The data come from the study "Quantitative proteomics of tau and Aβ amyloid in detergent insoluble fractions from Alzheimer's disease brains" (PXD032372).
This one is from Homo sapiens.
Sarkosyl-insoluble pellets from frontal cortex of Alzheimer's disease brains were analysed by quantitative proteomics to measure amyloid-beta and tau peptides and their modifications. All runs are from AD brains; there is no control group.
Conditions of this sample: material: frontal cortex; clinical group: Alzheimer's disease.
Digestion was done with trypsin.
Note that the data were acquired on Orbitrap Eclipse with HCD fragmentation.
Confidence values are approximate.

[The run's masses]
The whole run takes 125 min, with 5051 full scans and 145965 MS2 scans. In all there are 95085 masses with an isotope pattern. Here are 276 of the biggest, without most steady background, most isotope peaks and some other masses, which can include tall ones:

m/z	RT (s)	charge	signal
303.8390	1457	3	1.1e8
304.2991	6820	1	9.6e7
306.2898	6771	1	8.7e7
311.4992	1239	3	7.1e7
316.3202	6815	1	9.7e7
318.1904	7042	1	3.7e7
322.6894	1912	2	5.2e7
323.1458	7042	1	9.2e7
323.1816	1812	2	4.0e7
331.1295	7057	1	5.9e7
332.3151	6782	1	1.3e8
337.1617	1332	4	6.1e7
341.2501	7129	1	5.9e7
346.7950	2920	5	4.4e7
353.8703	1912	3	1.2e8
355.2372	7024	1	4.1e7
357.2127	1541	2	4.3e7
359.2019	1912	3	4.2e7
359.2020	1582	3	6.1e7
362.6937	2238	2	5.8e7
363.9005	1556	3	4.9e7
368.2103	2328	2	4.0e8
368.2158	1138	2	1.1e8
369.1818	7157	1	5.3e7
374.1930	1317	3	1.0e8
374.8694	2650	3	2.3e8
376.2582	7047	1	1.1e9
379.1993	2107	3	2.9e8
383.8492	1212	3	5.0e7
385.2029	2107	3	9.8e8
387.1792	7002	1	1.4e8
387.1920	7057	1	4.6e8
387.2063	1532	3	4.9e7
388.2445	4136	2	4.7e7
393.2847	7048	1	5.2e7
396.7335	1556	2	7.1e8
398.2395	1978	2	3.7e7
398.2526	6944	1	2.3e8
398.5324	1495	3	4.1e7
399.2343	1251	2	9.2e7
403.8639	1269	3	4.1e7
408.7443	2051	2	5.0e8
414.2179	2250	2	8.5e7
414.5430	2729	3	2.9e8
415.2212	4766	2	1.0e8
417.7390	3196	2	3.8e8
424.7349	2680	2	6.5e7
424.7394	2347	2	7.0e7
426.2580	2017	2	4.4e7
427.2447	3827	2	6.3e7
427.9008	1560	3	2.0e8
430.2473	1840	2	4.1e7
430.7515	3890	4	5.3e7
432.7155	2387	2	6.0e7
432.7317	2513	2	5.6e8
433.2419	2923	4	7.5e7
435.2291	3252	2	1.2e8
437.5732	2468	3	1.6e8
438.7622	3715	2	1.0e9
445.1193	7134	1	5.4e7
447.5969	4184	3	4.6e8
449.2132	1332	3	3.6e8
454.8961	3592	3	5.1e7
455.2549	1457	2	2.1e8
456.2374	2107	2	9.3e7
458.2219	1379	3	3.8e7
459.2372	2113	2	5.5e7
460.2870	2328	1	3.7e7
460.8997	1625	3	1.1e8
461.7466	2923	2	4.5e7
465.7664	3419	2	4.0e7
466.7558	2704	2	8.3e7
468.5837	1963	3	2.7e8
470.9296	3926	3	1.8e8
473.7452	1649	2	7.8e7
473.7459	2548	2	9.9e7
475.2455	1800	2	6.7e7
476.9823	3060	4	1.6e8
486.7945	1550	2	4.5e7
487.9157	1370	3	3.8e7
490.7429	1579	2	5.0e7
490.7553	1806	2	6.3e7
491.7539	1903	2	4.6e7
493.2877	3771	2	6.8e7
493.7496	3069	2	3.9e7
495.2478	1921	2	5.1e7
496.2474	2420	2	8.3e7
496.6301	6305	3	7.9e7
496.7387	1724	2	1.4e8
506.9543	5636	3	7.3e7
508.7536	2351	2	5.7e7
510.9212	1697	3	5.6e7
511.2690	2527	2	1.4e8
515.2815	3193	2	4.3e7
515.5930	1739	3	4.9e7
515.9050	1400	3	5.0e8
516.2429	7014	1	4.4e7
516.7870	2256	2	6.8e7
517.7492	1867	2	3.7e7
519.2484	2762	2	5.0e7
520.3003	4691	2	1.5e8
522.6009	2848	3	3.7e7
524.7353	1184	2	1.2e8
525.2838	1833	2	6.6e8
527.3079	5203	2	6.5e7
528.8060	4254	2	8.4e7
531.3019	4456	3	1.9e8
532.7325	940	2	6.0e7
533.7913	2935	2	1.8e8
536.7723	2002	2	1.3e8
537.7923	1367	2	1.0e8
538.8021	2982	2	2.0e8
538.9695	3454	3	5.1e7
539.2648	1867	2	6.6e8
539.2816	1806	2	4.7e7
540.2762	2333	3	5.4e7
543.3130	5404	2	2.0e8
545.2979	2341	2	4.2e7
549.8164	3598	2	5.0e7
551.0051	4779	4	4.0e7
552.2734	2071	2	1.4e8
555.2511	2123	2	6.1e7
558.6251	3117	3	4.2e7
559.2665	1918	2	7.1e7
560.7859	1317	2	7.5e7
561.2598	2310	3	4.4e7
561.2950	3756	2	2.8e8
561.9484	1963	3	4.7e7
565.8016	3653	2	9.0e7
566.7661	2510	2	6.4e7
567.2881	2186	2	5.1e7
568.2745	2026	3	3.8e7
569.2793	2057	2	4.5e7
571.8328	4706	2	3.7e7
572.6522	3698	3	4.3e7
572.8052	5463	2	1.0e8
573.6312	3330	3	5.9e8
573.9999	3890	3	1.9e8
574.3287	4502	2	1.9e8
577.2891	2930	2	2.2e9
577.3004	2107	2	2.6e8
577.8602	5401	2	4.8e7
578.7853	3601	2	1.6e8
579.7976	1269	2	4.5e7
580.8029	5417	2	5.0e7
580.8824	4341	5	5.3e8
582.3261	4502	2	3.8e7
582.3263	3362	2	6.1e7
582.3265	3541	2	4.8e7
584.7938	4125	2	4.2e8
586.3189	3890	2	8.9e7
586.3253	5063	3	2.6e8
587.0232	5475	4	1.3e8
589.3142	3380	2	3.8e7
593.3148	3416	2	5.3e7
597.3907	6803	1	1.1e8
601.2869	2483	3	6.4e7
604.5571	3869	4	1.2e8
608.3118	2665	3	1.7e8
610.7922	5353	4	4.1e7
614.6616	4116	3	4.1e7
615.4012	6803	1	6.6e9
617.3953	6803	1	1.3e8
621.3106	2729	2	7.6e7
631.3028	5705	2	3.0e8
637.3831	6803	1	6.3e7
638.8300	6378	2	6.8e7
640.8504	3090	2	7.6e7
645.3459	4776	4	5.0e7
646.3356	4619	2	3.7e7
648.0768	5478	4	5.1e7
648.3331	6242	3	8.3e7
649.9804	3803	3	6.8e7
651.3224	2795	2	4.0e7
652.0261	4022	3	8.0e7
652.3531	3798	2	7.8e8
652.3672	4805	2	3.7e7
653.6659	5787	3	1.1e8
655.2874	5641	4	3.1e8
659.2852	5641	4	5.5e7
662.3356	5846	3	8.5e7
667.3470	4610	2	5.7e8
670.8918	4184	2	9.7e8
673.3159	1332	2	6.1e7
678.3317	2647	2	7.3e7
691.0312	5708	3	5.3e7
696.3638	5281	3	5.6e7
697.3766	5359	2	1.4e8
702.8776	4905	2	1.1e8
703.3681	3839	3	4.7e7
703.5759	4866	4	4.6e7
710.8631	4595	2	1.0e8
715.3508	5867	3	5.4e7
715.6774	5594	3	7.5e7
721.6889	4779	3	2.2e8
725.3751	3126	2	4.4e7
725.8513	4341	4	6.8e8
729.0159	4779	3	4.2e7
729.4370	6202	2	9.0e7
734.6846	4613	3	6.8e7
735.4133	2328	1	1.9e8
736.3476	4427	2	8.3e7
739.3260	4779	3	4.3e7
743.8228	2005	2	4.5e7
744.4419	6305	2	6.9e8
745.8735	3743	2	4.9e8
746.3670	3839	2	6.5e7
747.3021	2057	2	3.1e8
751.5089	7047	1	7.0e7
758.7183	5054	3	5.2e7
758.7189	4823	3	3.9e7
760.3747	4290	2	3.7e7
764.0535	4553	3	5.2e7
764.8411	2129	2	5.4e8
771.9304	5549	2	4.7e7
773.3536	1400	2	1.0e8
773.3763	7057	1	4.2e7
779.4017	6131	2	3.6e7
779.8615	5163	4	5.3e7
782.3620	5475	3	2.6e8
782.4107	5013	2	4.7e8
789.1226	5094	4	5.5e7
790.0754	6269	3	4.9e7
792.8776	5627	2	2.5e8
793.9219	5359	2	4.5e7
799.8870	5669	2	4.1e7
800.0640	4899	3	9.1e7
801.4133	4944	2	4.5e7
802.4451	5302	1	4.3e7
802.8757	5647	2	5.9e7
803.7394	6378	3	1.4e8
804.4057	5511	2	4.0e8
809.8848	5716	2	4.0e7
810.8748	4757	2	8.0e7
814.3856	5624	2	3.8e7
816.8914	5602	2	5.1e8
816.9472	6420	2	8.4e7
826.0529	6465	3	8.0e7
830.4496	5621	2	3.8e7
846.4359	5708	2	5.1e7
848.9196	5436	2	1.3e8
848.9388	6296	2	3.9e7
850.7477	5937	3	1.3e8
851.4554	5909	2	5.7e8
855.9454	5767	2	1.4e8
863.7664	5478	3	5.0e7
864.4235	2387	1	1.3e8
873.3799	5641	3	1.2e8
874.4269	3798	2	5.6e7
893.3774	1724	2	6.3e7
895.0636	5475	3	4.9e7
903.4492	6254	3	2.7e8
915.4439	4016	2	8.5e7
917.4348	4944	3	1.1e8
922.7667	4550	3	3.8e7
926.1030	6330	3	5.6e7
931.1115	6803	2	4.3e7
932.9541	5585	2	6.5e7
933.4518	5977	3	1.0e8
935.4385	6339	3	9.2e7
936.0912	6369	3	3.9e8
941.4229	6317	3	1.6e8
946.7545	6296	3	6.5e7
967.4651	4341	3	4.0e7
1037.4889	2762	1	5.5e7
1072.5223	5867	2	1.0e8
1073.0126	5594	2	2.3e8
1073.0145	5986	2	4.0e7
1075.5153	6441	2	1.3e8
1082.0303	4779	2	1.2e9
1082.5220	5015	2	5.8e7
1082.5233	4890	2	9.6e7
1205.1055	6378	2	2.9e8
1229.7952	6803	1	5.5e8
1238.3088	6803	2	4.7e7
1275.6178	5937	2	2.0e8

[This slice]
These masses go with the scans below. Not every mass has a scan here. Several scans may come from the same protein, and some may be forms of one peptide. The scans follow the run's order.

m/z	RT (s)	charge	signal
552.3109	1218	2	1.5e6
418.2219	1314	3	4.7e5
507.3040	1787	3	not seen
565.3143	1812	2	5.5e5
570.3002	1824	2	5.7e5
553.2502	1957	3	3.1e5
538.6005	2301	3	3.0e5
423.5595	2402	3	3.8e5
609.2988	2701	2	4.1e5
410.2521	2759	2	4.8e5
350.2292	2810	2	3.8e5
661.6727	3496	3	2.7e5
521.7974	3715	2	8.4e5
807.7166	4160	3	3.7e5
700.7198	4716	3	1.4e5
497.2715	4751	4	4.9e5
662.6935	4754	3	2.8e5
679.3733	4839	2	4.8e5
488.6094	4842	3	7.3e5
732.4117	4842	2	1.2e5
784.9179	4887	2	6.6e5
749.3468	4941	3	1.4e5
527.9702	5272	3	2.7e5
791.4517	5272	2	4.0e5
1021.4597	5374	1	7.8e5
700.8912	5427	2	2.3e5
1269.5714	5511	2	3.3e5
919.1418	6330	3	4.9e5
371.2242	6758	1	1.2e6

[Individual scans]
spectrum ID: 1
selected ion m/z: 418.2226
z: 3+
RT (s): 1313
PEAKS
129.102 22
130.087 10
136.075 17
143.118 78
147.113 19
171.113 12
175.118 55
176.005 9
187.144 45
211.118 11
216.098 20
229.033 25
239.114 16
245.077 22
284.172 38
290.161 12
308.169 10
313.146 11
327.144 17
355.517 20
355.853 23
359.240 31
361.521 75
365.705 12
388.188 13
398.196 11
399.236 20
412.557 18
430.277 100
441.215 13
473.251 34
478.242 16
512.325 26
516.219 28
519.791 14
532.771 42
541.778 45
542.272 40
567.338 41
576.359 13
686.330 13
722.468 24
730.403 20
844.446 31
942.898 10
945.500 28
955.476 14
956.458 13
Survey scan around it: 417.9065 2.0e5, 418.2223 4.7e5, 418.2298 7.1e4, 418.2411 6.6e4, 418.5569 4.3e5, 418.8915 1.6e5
Explained peaks: 175.12 = y1; 359.24 = y3; 430.28 = y4; 567.34 = y5; 284.17 = y5^2+; 730.40 = y6; 365.71 = y6^2+; 844.45 = y7; 945.50 = y8; 473.25 = y8^2+; 541.78 = y9^2+; 361.52 = y9^3+; 171.11 = b2; 308.17 = b3; 686.33 = b6; 532.77 = y9-H2O^2+; 290.16 = b3-H2O; 143.12 = a2; 211.12 = int. HT-CO; 216.10 = int. TN; 239.11 = int. HT; 516.22 = int. HTNY; 136.08 = imm. Y
Call: AVHTNYHAALR
Match confidence: 0.99

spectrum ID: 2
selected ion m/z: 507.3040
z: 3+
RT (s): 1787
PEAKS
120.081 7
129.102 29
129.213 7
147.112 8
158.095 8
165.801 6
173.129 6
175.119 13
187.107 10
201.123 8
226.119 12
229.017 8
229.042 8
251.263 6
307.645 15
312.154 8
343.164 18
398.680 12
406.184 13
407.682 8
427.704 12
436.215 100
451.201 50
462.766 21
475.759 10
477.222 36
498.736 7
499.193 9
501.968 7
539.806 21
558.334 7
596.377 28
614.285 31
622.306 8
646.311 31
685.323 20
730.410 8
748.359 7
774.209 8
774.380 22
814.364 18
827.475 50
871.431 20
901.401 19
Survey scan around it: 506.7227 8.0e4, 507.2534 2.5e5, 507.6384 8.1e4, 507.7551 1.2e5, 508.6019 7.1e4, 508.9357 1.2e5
Explained peaks: 147.11 = y1; 730.41 = y7; 827.48 = y8; 462.77 = y9^2+; 539.81 = y11^2+; 596.38 = b6; 129.10 = y1-H2O
Call: KTLVPGPPGSSRPVK
Match confidence: 0.90

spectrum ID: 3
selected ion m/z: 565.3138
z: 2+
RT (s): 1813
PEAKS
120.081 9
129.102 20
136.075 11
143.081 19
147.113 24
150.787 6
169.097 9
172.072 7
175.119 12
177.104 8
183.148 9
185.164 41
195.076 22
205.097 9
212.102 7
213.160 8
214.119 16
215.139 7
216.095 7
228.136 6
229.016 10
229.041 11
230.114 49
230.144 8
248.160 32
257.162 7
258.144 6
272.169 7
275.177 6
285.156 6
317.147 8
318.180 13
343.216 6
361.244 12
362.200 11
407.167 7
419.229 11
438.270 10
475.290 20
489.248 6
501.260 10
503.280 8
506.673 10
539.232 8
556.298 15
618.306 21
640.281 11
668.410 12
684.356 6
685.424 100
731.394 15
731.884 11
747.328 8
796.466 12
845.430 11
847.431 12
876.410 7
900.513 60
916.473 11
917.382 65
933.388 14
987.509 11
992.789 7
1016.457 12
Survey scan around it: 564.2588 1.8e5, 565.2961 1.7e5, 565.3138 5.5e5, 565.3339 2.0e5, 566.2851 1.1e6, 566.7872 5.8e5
Explained peaks: 147.11 = y1; 248.16 = y2; 362.20 = y3; 475.29 = y4; 685.42 = y6; 343.22 = y6^2+; 900.51 = y8; 230.11 = b2; 317.15 = b3; 129.10 = y1-H2O; 668.41 = y6-NH3; 796.47 = y7-NH3; 212.10 = b2-H2O; 438.27 = int. PILN
Call: TQSQPILNTK
Match confidence: 0.99

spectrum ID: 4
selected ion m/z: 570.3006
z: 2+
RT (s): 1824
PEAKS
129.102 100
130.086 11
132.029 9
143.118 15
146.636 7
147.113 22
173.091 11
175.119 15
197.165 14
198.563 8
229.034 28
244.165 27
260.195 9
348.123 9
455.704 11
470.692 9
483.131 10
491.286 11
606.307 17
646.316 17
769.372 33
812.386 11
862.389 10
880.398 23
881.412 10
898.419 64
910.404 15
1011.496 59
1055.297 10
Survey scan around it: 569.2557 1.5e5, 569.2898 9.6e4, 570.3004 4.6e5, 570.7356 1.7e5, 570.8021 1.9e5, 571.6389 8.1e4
Explained peaks: 147.11 = y1; 260.20 = y2; 491.29 = y5; 606.31 = y6; 769.37 = y7; 898.42 = y8; 1011.50 = y9; 880.40 = b8; 129.10 = y1-H2O; 130.09 = y1-NH3; 862.39 = b8-H2O
Call: KLEYDSGSLK
Match confidence: 0.99

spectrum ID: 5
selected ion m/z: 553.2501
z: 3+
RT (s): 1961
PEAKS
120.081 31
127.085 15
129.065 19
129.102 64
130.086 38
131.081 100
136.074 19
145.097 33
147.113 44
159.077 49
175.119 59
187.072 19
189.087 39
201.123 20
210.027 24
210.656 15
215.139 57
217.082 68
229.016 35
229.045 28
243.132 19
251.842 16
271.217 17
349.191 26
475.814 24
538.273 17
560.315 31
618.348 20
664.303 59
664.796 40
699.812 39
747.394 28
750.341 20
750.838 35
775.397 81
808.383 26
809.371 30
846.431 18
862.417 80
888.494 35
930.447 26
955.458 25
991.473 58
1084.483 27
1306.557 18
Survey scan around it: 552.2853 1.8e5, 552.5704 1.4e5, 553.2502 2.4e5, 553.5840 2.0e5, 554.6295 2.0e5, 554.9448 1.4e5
Explained peaks: 147.11 = y1; 349.19 = y3; 808.38 = y7; 955.46 = y8; 1084.48 = y9; 664.30 = y11^2+; 699.81 = y12^2+; 750.34 = y13^2+; 159.08 = b2; 129.10 = y1-H2O; 130.09 = y1-NH3; 201.12 = y2-NH3; 131.08 = a2; 120.08 = imm. F; 750.84 = y13^2+ isotope
Call: SATADQEFSKEDMAK
Match confidence: 0.99

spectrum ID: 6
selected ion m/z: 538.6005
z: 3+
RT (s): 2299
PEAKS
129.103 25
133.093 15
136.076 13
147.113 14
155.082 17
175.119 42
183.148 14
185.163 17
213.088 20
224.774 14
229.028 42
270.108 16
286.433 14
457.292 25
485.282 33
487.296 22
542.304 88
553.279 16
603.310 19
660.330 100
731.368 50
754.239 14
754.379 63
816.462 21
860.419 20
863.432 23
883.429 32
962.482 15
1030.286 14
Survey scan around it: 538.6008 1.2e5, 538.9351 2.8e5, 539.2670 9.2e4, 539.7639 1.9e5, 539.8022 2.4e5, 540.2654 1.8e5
Explained peaks: 175.12 = y1; 603.31 = y5; 660.33 = y6; 731.37 = y7; 860.42 = y8; 485.28 = b5; 542.30 = b6; 754.38 = b8; 883.43 = b9; 155.08 = int. GP; 213.09 = int. PD; 270.11 = int. GPD
Call: RGSALGPDEAGGELER
Match confidence: 0.90

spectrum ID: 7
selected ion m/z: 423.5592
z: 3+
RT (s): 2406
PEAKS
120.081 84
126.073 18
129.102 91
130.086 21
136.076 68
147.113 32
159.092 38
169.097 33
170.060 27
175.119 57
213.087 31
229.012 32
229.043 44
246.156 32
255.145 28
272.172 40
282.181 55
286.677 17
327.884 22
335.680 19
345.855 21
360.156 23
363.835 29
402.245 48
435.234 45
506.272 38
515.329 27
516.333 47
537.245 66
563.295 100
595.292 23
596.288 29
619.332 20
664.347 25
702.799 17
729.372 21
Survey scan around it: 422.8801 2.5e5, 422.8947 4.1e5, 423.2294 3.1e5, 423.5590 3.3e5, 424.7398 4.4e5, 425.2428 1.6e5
Explained peaks: 175.12 = y1; 272.17 = y2; 435.23 = y3; 506.27 = y4; 563.30 = y5; 664.35 = y6; 255.15 = y2-NH3; 120.08 = imm. F; 136.08 = imm. Y
Call: KVEFTTGAYPR
Match confidence: 0.99

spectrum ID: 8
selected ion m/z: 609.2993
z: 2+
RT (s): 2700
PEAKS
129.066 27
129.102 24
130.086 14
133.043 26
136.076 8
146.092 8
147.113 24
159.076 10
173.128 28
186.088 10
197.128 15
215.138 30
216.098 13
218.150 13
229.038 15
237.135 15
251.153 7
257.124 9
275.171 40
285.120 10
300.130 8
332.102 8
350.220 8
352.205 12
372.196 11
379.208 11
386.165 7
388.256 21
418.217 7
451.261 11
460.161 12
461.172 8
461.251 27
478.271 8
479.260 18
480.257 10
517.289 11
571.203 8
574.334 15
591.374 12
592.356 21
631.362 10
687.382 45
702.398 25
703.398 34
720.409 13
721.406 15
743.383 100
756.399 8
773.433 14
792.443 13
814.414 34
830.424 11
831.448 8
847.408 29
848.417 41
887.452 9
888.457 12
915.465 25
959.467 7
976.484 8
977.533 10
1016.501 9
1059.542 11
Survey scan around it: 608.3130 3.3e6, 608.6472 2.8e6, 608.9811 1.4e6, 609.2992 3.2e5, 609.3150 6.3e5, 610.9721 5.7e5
Explained peaks: 418.22 = y3; 517.29 = y4; 743.38 = y6; 372.20 = y6^2+; 814.41 = y7; 915.47 = y8; 159.08 = b2; 216.10 = b3; 285.12 = b4-H2O; 386.17 = b5-H2O
Call: TGGSTAPEVGWR
Match confidence: 0.99
Probably mixed in: EIVHIQAGQC(+57.02)GNQIGAK (3+, m/z 608.31): 147.11 = y1; 218.15 = y2; 275.17 = y3; 388.26 = y4; 479.26 = b4; 687.38 = y7; 847.41 = y8

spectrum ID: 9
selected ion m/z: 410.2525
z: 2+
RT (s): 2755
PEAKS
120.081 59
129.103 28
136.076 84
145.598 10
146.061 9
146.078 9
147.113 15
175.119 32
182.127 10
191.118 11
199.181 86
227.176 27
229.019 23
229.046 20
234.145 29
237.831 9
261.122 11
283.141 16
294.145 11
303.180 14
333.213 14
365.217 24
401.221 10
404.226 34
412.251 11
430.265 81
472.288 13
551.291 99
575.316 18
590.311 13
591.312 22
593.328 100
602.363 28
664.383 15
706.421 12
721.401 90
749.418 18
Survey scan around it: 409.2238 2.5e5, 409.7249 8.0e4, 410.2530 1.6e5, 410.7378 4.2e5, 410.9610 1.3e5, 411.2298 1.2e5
Explained peaks: 147.11 = y1; 234.15 = y2; 333.21 = y3; 430.27 = y4; 593.33 = y5; 227.18 = b2; 129.10 = y1-H2O; 412.25 = y4-H2O; 575.32 = y5-H2O; 199.18 = a2; 261.12 = int. YP; 136.08 = imm. Y
Call: LLYPVSK
Match confidence: 0.99

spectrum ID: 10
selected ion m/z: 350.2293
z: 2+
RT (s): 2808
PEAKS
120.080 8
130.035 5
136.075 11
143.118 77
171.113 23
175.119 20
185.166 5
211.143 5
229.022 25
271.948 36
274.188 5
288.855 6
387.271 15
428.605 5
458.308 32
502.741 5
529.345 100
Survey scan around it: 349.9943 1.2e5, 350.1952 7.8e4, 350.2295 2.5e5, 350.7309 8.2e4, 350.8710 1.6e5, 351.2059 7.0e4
Explained peaks: 175.12 = y1; 274.19 = y2; 387.27 = y3; 458.31 = y4; 529.35 = y5; 171.11 = b2; 143.12 = a2
Call: GLAALVR
Match confidence: 0.99

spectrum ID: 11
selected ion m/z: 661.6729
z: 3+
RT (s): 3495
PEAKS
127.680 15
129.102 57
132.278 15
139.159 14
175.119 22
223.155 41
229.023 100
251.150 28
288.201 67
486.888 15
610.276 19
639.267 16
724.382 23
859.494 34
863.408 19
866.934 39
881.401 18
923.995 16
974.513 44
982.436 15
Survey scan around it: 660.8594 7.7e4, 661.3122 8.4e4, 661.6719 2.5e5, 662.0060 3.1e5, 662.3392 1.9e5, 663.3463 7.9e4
Explained peaks: 175.12 = y1; 288.20 = y2; 859.49 = y7; 974.51 = y8; 866.93 = y15^2+; 251.15 = b2; 881.40 = b8; 223.16 = a2
Call: HLAETAEEKDTELLDLR
Match confidence: 0.90

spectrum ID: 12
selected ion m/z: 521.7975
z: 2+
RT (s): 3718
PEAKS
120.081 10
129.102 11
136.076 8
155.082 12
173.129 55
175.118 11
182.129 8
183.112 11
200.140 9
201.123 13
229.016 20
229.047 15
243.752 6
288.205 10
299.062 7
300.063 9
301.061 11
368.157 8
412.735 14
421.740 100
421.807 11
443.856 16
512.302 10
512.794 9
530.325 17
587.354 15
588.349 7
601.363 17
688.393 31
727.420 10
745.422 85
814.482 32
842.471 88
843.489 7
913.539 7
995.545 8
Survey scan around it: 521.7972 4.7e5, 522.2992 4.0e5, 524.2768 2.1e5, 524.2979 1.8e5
Explained peaks: 175.12 = y1; 288.21 = y2; 530.33 = y4; 601.36 = y5; 688.39 = y6; 745.42 = y7; 842.47 = y8; 421.74 = y8^2+; 201.12 = b2; 727.42 = y7-H2O; 412.74 = y8-H2O^2+; 183.11 = b2-H2O; 173.13 = a2; 512.79 = precursor-H2O^2+; 155.08 = int. PG
Call: SLPGSALELR
Match confidence: 0.99

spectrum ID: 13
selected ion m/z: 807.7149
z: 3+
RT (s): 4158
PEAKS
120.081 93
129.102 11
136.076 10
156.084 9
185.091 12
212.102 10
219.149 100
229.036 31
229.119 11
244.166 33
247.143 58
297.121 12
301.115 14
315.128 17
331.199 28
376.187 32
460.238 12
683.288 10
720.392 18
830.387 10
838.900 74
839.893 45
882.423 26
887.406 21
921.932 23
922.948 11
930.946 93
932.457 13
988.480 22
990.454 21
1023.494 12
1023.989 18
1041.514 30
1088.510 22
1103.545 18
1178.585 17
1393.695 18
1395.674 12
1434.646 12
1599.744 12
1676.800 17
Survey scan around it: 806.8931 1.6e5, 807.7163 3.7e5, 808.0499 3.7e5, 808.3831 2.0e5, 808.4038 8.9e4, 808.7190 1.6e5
Explained peaks: 244.17 = y2; 331.20 = y3; 460.24 = y4; 720.39 = y6; 1041.51 = y9; 1178.59 = y10; 1393.70 = y12; 1676.80 = y15; 838.90 = y15^2+; 882.42 = y16^2+; 930.95 = y17^2+; 1023.49 = y19^2+; 247.14 = b2; 376.19 = b3; 129.10 = y1-H2O; 830.39 = y15-NH3^2+; 921.93 = y17-H2O^2+; 219.15 = a2; 185.09 = int. PS; 212.10 = int. NP; 229.12 = int. VE; 297.12 = int. EAN-H2O; 315.13 = int. EAN; 120.08 = imm. F; 1023.99 = y19^2+ isotope
Call: FVEANPSPDASQHSSFFIESPK
Match confidence: 0.99

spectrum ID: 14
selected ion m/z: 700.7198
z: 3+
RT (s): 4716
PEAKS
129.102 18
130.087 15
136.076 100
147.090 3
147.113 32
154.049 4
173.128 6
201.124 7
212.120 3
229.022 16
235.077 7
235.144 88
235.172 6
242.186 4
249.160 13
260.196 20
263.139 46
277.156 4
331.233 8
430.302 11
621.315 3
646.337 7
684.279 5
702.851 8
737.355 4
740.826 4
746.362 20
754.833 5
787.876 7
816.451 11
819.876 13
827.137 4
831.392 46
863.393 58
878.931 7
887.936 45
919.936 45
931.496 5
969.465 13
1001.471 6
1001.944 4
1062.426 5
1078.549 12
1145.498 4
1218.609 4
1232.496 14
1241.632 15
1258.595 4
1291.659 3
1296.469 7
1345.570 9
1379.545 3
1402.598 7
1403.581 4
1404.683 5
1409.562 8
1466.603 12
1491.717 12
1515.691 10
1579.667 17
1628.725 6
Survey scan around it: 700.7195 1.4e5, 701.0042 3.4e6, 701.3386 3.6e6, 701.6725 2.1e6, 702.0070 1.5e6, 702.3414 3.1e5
Explained peaks: none
Call: no confident match

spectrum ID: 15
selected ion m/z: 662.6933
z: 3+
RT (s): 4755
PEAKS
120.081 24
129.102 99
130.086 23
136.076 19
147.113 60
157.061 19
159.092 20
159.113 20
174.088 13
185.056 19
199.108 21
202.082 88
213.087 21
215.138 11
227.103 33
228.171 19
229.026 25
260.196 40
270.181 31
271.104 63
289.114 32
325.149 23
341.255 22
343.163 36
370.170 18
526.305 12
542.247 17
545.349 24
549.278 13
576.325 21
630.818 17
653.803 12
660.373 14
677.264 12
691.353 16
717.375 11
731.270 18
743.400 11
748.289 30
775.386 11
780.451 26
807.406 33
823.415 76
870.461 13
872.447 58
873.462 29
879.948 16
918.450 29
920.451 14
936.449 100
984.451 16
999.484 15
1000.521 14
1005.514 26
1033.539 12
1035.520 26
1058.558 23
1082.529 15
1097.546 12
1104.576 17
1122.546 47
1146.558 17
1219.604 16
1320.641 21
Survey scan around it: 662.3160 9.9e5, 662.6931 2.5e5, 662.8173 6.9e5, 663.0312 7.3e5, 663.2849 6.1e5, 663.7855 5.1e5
Explained peaks: 576.33 = y4; 691.35 = y5; 1005.51 = y8; 1104.58 = y9; 1219.60 = y10; 1320.64 = y11; 717.38 = y12^2+; 823.42 = y14^2+; 549.28 = y14^3+; 879.95 = y15^2+; 228.17 = b2; 341.26 = b3; 873.46 = y7-H2O; 159.09 = imm. W
Call: VKIPDLTDVNSIDKWSR
Match confidence: 0.99
Probably mixed in: SNSVEM(+15.99)DWVLK (2+, m/z 662.32): 147.11 = y1; 202.08 = b2; 260.20 = y2; 289.11 = b3; 545.35 = y4; 660.37 = y5; 807.41 = y6; 936.45 = y7; 1035.52 = y8; 1122.55 = y9

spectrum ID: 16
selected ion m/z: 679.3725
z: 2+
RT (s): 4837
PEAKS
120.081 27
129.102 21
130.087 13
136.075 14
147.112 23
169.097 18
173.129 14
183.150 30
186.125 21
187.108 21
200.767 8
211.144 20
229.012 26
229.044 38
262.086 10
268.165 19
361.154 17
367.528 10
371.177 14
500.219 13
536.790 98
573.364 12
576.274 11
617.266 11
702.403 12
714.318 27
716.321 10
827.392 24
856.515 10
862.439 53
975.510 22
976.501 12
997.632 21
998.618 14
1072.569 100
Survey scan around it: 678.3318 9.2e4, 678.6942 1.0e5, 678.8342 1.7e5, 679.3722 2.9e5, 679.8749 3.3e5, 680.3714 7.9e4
Explained peaks: 147.11 = y1; 573.36 = y5; 702.40 = y6; 862.44 = y7; 975.51 = y8; 1072.57 = y9; 536.79 = y9^2+; 187.11 = b2; 129.10 = y1-H2O; 130.09 = y1-NH3; 169.10 = b2-H2O; 268.17 = b3-H2O; 183.15 = int. PL-CO; 211.14 = int. PL; 371.18 = int. PLC(+57.02); 500.22 = int. PLC(+57.02)E
Call: VSVPLC(+57.02)EVDLVK
Match confidence: 0.99

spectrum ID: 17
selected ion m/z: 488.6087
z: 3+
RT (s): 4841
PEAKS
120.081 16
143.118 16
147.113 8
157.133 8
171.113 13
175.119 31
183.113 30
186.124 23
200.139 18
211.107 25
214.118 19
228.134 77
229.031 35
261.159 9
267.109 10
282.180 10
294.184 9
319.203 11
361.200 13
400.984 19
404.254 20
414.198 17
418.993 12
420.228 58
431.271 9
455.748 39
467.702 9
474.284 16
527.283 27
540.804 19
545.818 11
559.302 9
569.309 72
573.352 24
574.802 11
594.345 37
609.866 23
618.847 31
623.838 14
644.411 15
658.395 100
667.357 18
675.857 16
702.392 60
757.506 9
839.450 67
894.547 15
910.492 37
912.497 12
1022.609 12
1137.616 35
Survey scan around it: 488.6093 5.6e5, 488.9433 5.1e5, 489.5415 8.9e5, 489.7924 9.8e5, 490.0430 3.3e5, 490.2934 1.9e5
Explained peaks: 175.12 = y1; 361.20 = y2; 474.28 = y3; 573.35 = y4; 702.39 = y5; 839.45 = y6; 420.23 = y6^2+; 910.49 = y7; 455.75 = y7^2+; 540.80 = y9^2+; 1137.62 = y10; 569.31 = y10^2+; 618.85 = y11^2+; 675.86 = y12^2+; 228.13 = b2; 667.36 = y12-NH3^2+; 211.11 = b2-NH3; 200.14 = a2; 186.12 = int. NV-CO; 214.12 = int. NV; 267.11 = int. HE
Call: LNVGGLAHEVLWR
Match confidence: 0.99
Probably mixed in: AVENLIPPVQHILLDRK (4+, m/z 489.54): 147.11 = y1; 171.11 = b2; 414.20 = b4; 527.28 = b5; 644.41 = y5; 894.55 = y7; 1022.61 = y8

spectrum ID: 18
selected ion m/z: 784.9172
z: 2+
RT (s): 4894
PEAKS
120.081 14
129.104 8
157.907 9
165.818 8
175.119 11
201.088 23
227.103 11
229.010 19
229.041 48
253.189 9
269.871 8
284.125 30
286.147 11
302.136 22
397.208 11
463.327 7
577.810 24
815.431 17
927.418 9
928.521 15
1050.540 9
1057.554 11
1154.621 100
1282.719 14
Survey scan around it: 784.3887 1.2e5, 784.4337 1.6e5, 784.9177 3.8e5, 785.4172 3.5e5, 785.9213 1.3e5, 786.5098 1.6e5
Explained peaks: 175.12 = y1; 815.43 = y7; 928.52 = y8; 1057.55 = y9; 1154.62 = y10; 577.81 = y10^2+; 201.09 = b2; 302.14 = b3; 286.15 = y2-NH3; 284.13 = b3-H2O; 397.21 = b4-H2O; 227.10 = int. PE
Call: AETLPEIEAQLAQR
Match confidence: 0.99

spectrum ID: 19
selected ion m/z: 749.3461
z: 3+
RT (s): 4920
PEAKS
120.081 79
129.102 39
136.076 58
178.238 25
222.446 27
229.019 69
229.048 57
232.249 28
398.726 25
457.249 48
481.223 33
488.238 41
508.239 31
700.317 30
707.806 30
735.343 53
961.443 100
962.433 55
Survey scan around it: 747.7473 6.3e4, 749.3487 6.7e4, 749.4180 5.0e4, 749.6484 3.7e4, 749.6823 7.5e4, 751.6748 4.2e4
Explained peaks: 457.25 = y4; 735.34 = y6; 961.44 = y8; 481.22 = y8^2+; 488.24 = b8^2+; 120.08 = imm. F; 136.08 = imm. Y
Call: IM(+15.99)YSHLVDYFPEYDGPQR
Match confidence: 0.60
Alternatives: none of these 0.40

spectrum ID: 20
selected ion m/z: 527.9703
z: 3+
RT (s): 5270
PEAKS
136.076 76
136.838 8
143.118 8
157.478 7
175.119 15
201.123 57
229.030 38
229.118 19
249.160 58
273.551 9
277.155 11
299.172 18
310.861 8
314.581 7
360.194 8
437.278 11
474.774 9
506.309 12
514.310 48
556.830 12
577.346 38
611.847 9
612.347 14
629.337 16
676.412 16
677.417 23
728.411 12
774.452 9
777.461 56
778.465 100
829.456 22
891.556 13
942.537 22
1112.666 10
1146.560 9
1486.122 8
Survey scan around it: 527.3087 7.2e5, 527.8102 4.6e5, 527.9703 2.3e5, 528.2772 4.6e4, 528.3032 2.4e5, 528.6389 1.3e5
Explained peaks: 175.12 = y1; 514.31 = y4; 629.34 = y5; 728.41 = y6; 829.46 = y7; 942.54 = y8; 556.83 = y10^2+; 229.12 = b2; 611.85 = y11-H2O^2+; 612.35 = y11-NH3^2+; 201.12 = a2; 299.17 = int. IQG
Call: DLIQGLLTVDPNKR
Match confidence: 0.99
Probably mixed in: YLTVAAIFR (2+, m/z 527.31): 277.16 = b2; 506.31 = y4; 577.35 = y5; 676.41 = y6; 777.46 = y7

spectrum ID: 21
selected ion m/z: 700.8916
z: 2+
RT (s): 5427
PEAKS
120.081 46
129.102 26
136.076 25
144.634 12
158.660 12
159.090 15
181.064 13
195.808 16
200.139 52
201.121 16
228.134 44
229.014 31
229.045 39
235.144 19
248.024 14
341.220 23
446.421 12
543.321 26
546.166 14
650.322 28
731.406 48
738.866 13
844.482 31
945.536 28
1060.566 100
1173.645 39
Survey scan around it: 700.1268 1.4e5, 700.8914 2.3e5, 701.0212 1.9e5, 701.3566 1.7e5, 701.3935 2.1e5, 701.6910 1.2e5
Explained peaks: 543.32 = y5; 731.41 = y7; 844.48 = y8; 945.54 = y9; 1060.57 = y10; 1173.65 = y11; 228.13 = b2; 341.22 = b3; 200.14 = a2; 201.12 = int. LS
Call: NLIDTLSTPLTGR
Match confidence: 0.99

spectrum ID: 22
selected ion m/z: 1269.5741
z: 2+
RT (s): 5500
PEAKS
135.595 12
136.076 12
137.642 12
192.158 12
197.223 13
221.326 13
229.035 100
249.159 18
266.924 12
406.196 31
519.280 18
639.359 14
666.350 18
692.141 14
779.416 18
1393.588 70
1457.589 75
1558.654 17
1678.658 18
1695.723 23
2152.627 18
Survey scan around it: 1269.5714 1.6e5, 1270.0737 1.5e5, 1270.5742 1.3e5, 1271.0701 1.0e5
Explained peaks: 1457.59 = y17; 1558.65 = y18; 406.20 = b3; 519.28 = b4; 666.35 = b5; 1393.59 = y17-CH4SO; 1695.72 = y20-CH4SO; 249.16 = a2; 136.08 = imm. Y
Call: YIELFLNSTPGGGSGM(+15.99)GGSGMGGYGR
Match confidence: 0.35
Alternatives: YIELFLNSTPGGGSGMGGSGM(+15.99)GGYGR 0.25; none of these 0.40
The peaks do not settle the modification site.

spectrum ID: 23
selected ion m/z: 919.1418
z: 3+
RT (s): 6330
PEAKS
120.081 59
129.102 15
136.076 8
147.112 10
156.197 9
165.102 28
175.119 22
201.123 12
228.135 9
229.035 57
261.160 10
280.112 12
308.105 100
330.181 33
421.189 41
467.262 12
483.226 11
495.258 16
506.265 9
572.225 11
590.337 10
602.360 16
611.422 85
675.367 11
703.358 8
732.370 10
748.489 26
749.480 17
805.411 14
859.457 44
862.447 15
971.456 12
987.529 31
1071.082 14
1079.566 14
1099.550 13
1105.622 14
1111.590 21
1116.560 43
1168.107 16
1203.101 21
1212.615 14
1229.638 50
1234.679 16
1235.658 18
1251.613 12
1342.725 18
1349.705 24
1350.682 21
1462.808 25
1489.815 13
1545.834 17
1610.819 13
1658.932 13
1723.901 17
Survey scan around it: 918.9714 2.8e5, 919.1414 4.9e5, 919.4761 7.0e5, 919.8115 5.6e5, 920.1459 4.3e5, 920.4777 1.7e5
Explained peaks: 175.12 = y1; 611.42 = y5; 748.49 = y6; 1105.62 = y9; 1234.68 = y10; 1349.71 = y11; 675.37 = y11^2+; 1462.81 = y12; 805.41 = y13^2+; 1111.59 = y19^2+; 1168.11 = y20^2+; 308.11 = b2; 421.19 = b3; 1545.83 = y13-CH4SO; 1229.64 = b11-CH4SO; 1342.73 = b12-CH4SO; 280.11 = a2; 201.12 = int. IS; 120.08 = imm. F
Call: FC(+57.02)IISGNQLLM(+15.99)LDEDEIHPLLIR
Match confidence: 0.99

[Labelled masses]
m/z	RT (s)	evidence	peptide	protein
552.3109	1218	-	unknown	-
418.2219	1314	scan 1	AVHTNYHAALR	PANK4
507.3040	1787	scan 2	KTLVPGPPGSSRPVK	FKBP8
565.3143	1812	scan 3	TQSQPILNTK	KCNB1
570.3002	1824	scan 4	KLEYDSGSLK	NAV1
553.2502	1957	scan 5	SATADQEFSKEDMAK	PANK4
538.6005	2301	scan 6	RGSALGPDEAGGELER	PPFIA3
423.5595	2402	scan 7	KVEFTTGAYPR	GABRB1
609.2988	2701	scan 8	TGGSTAPEVGWR	KCNB1
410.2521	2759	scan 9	LLYPVSK	PIK3R1 (or a close relative)
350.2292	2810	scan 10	GLAALVR	PANK4
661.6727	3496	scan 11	HLAETAEEKDTELLDLR	NAV1
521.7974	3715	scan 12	SLPGSALELR	PPFIA3
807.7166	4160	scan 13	FVEANPSPDASQHSSFFIESPK	KCNB1
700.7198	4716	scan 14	unknown	-
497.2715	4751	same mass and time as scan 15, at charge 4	VKIPDLTDVNSIDKWSR	GABRB1
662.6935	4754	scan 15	VKIPDLTDVNSIDKWSR	GABRB1
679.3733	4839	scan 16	VSVPLC(+57.02)EVDLVK	SYT17
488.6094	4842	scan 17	LNVGGLAHEVLWR	KCNB1
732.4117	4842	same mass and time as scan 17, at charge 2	LNVGGLAHEVLWR	KCNB1
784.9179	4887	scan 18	AETLPEIEAQLAQR	PPFIA3
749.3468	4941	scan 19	IM(+15.99)YSHLVDYFPEYDGPQR (uncertain)	GNAQ, if the peptide is right
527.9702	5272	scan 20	DLIQGLLTVDPNKR	RPS6KA5
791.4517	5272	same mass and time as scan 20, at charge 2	DLIQGLLTVDPNKR	RPS6KA5
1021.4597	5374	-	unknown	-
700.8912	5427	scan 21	NLIDTLSTPLTGR	ARFGEF3
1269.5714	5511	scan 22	YIELFLNSTPGGGSGM(+15.99)GGSGMGGYGR (only a guess)	HNRNPH3, if the peptide is right
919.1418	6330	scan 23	FC(+57.02)IISGNQLLM(+15.99)LDEDEIHPLLIR	SYNGAP1
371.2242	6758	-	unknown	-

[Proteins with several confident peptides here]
- Scans 1, 5 and 10: 3 peptides of 4'-phosphopantetheine phosphatase (PANK4, Q9NVE7). These scans cover residues 279-293, 708-714 and 729-739 of its 773 residues.
- Scans 3, 8, 13 and 17: 4 peptides of Potassium voltage-gated channel subfamily B member 1 (KCNB1, Q14721). These scans cover residues 35-47, 539-548, 616-627 and 637-658 of its 858 residues.
- Scans 4 and 11: 2 peptides of Neuron navigator 1 (NAV1, Q8NEY1). These scans cover residues 483-492 and 1127-1143 of its 1877 residues.
- Scans 6, 12 and 18: 3 peptides of Liprin-alpha-3 (PPFIA3, O75145). These scans cover residues 15-30, 368-381 and 508-517 of its 1194 residues.
- Scans 7 and 15: 2 peptides of Gamma-aminobutyric acid receptor subunit beta-1 (GABRB1, P18505). These scans cover residues 222-232 and 438-454 of its 474 residues.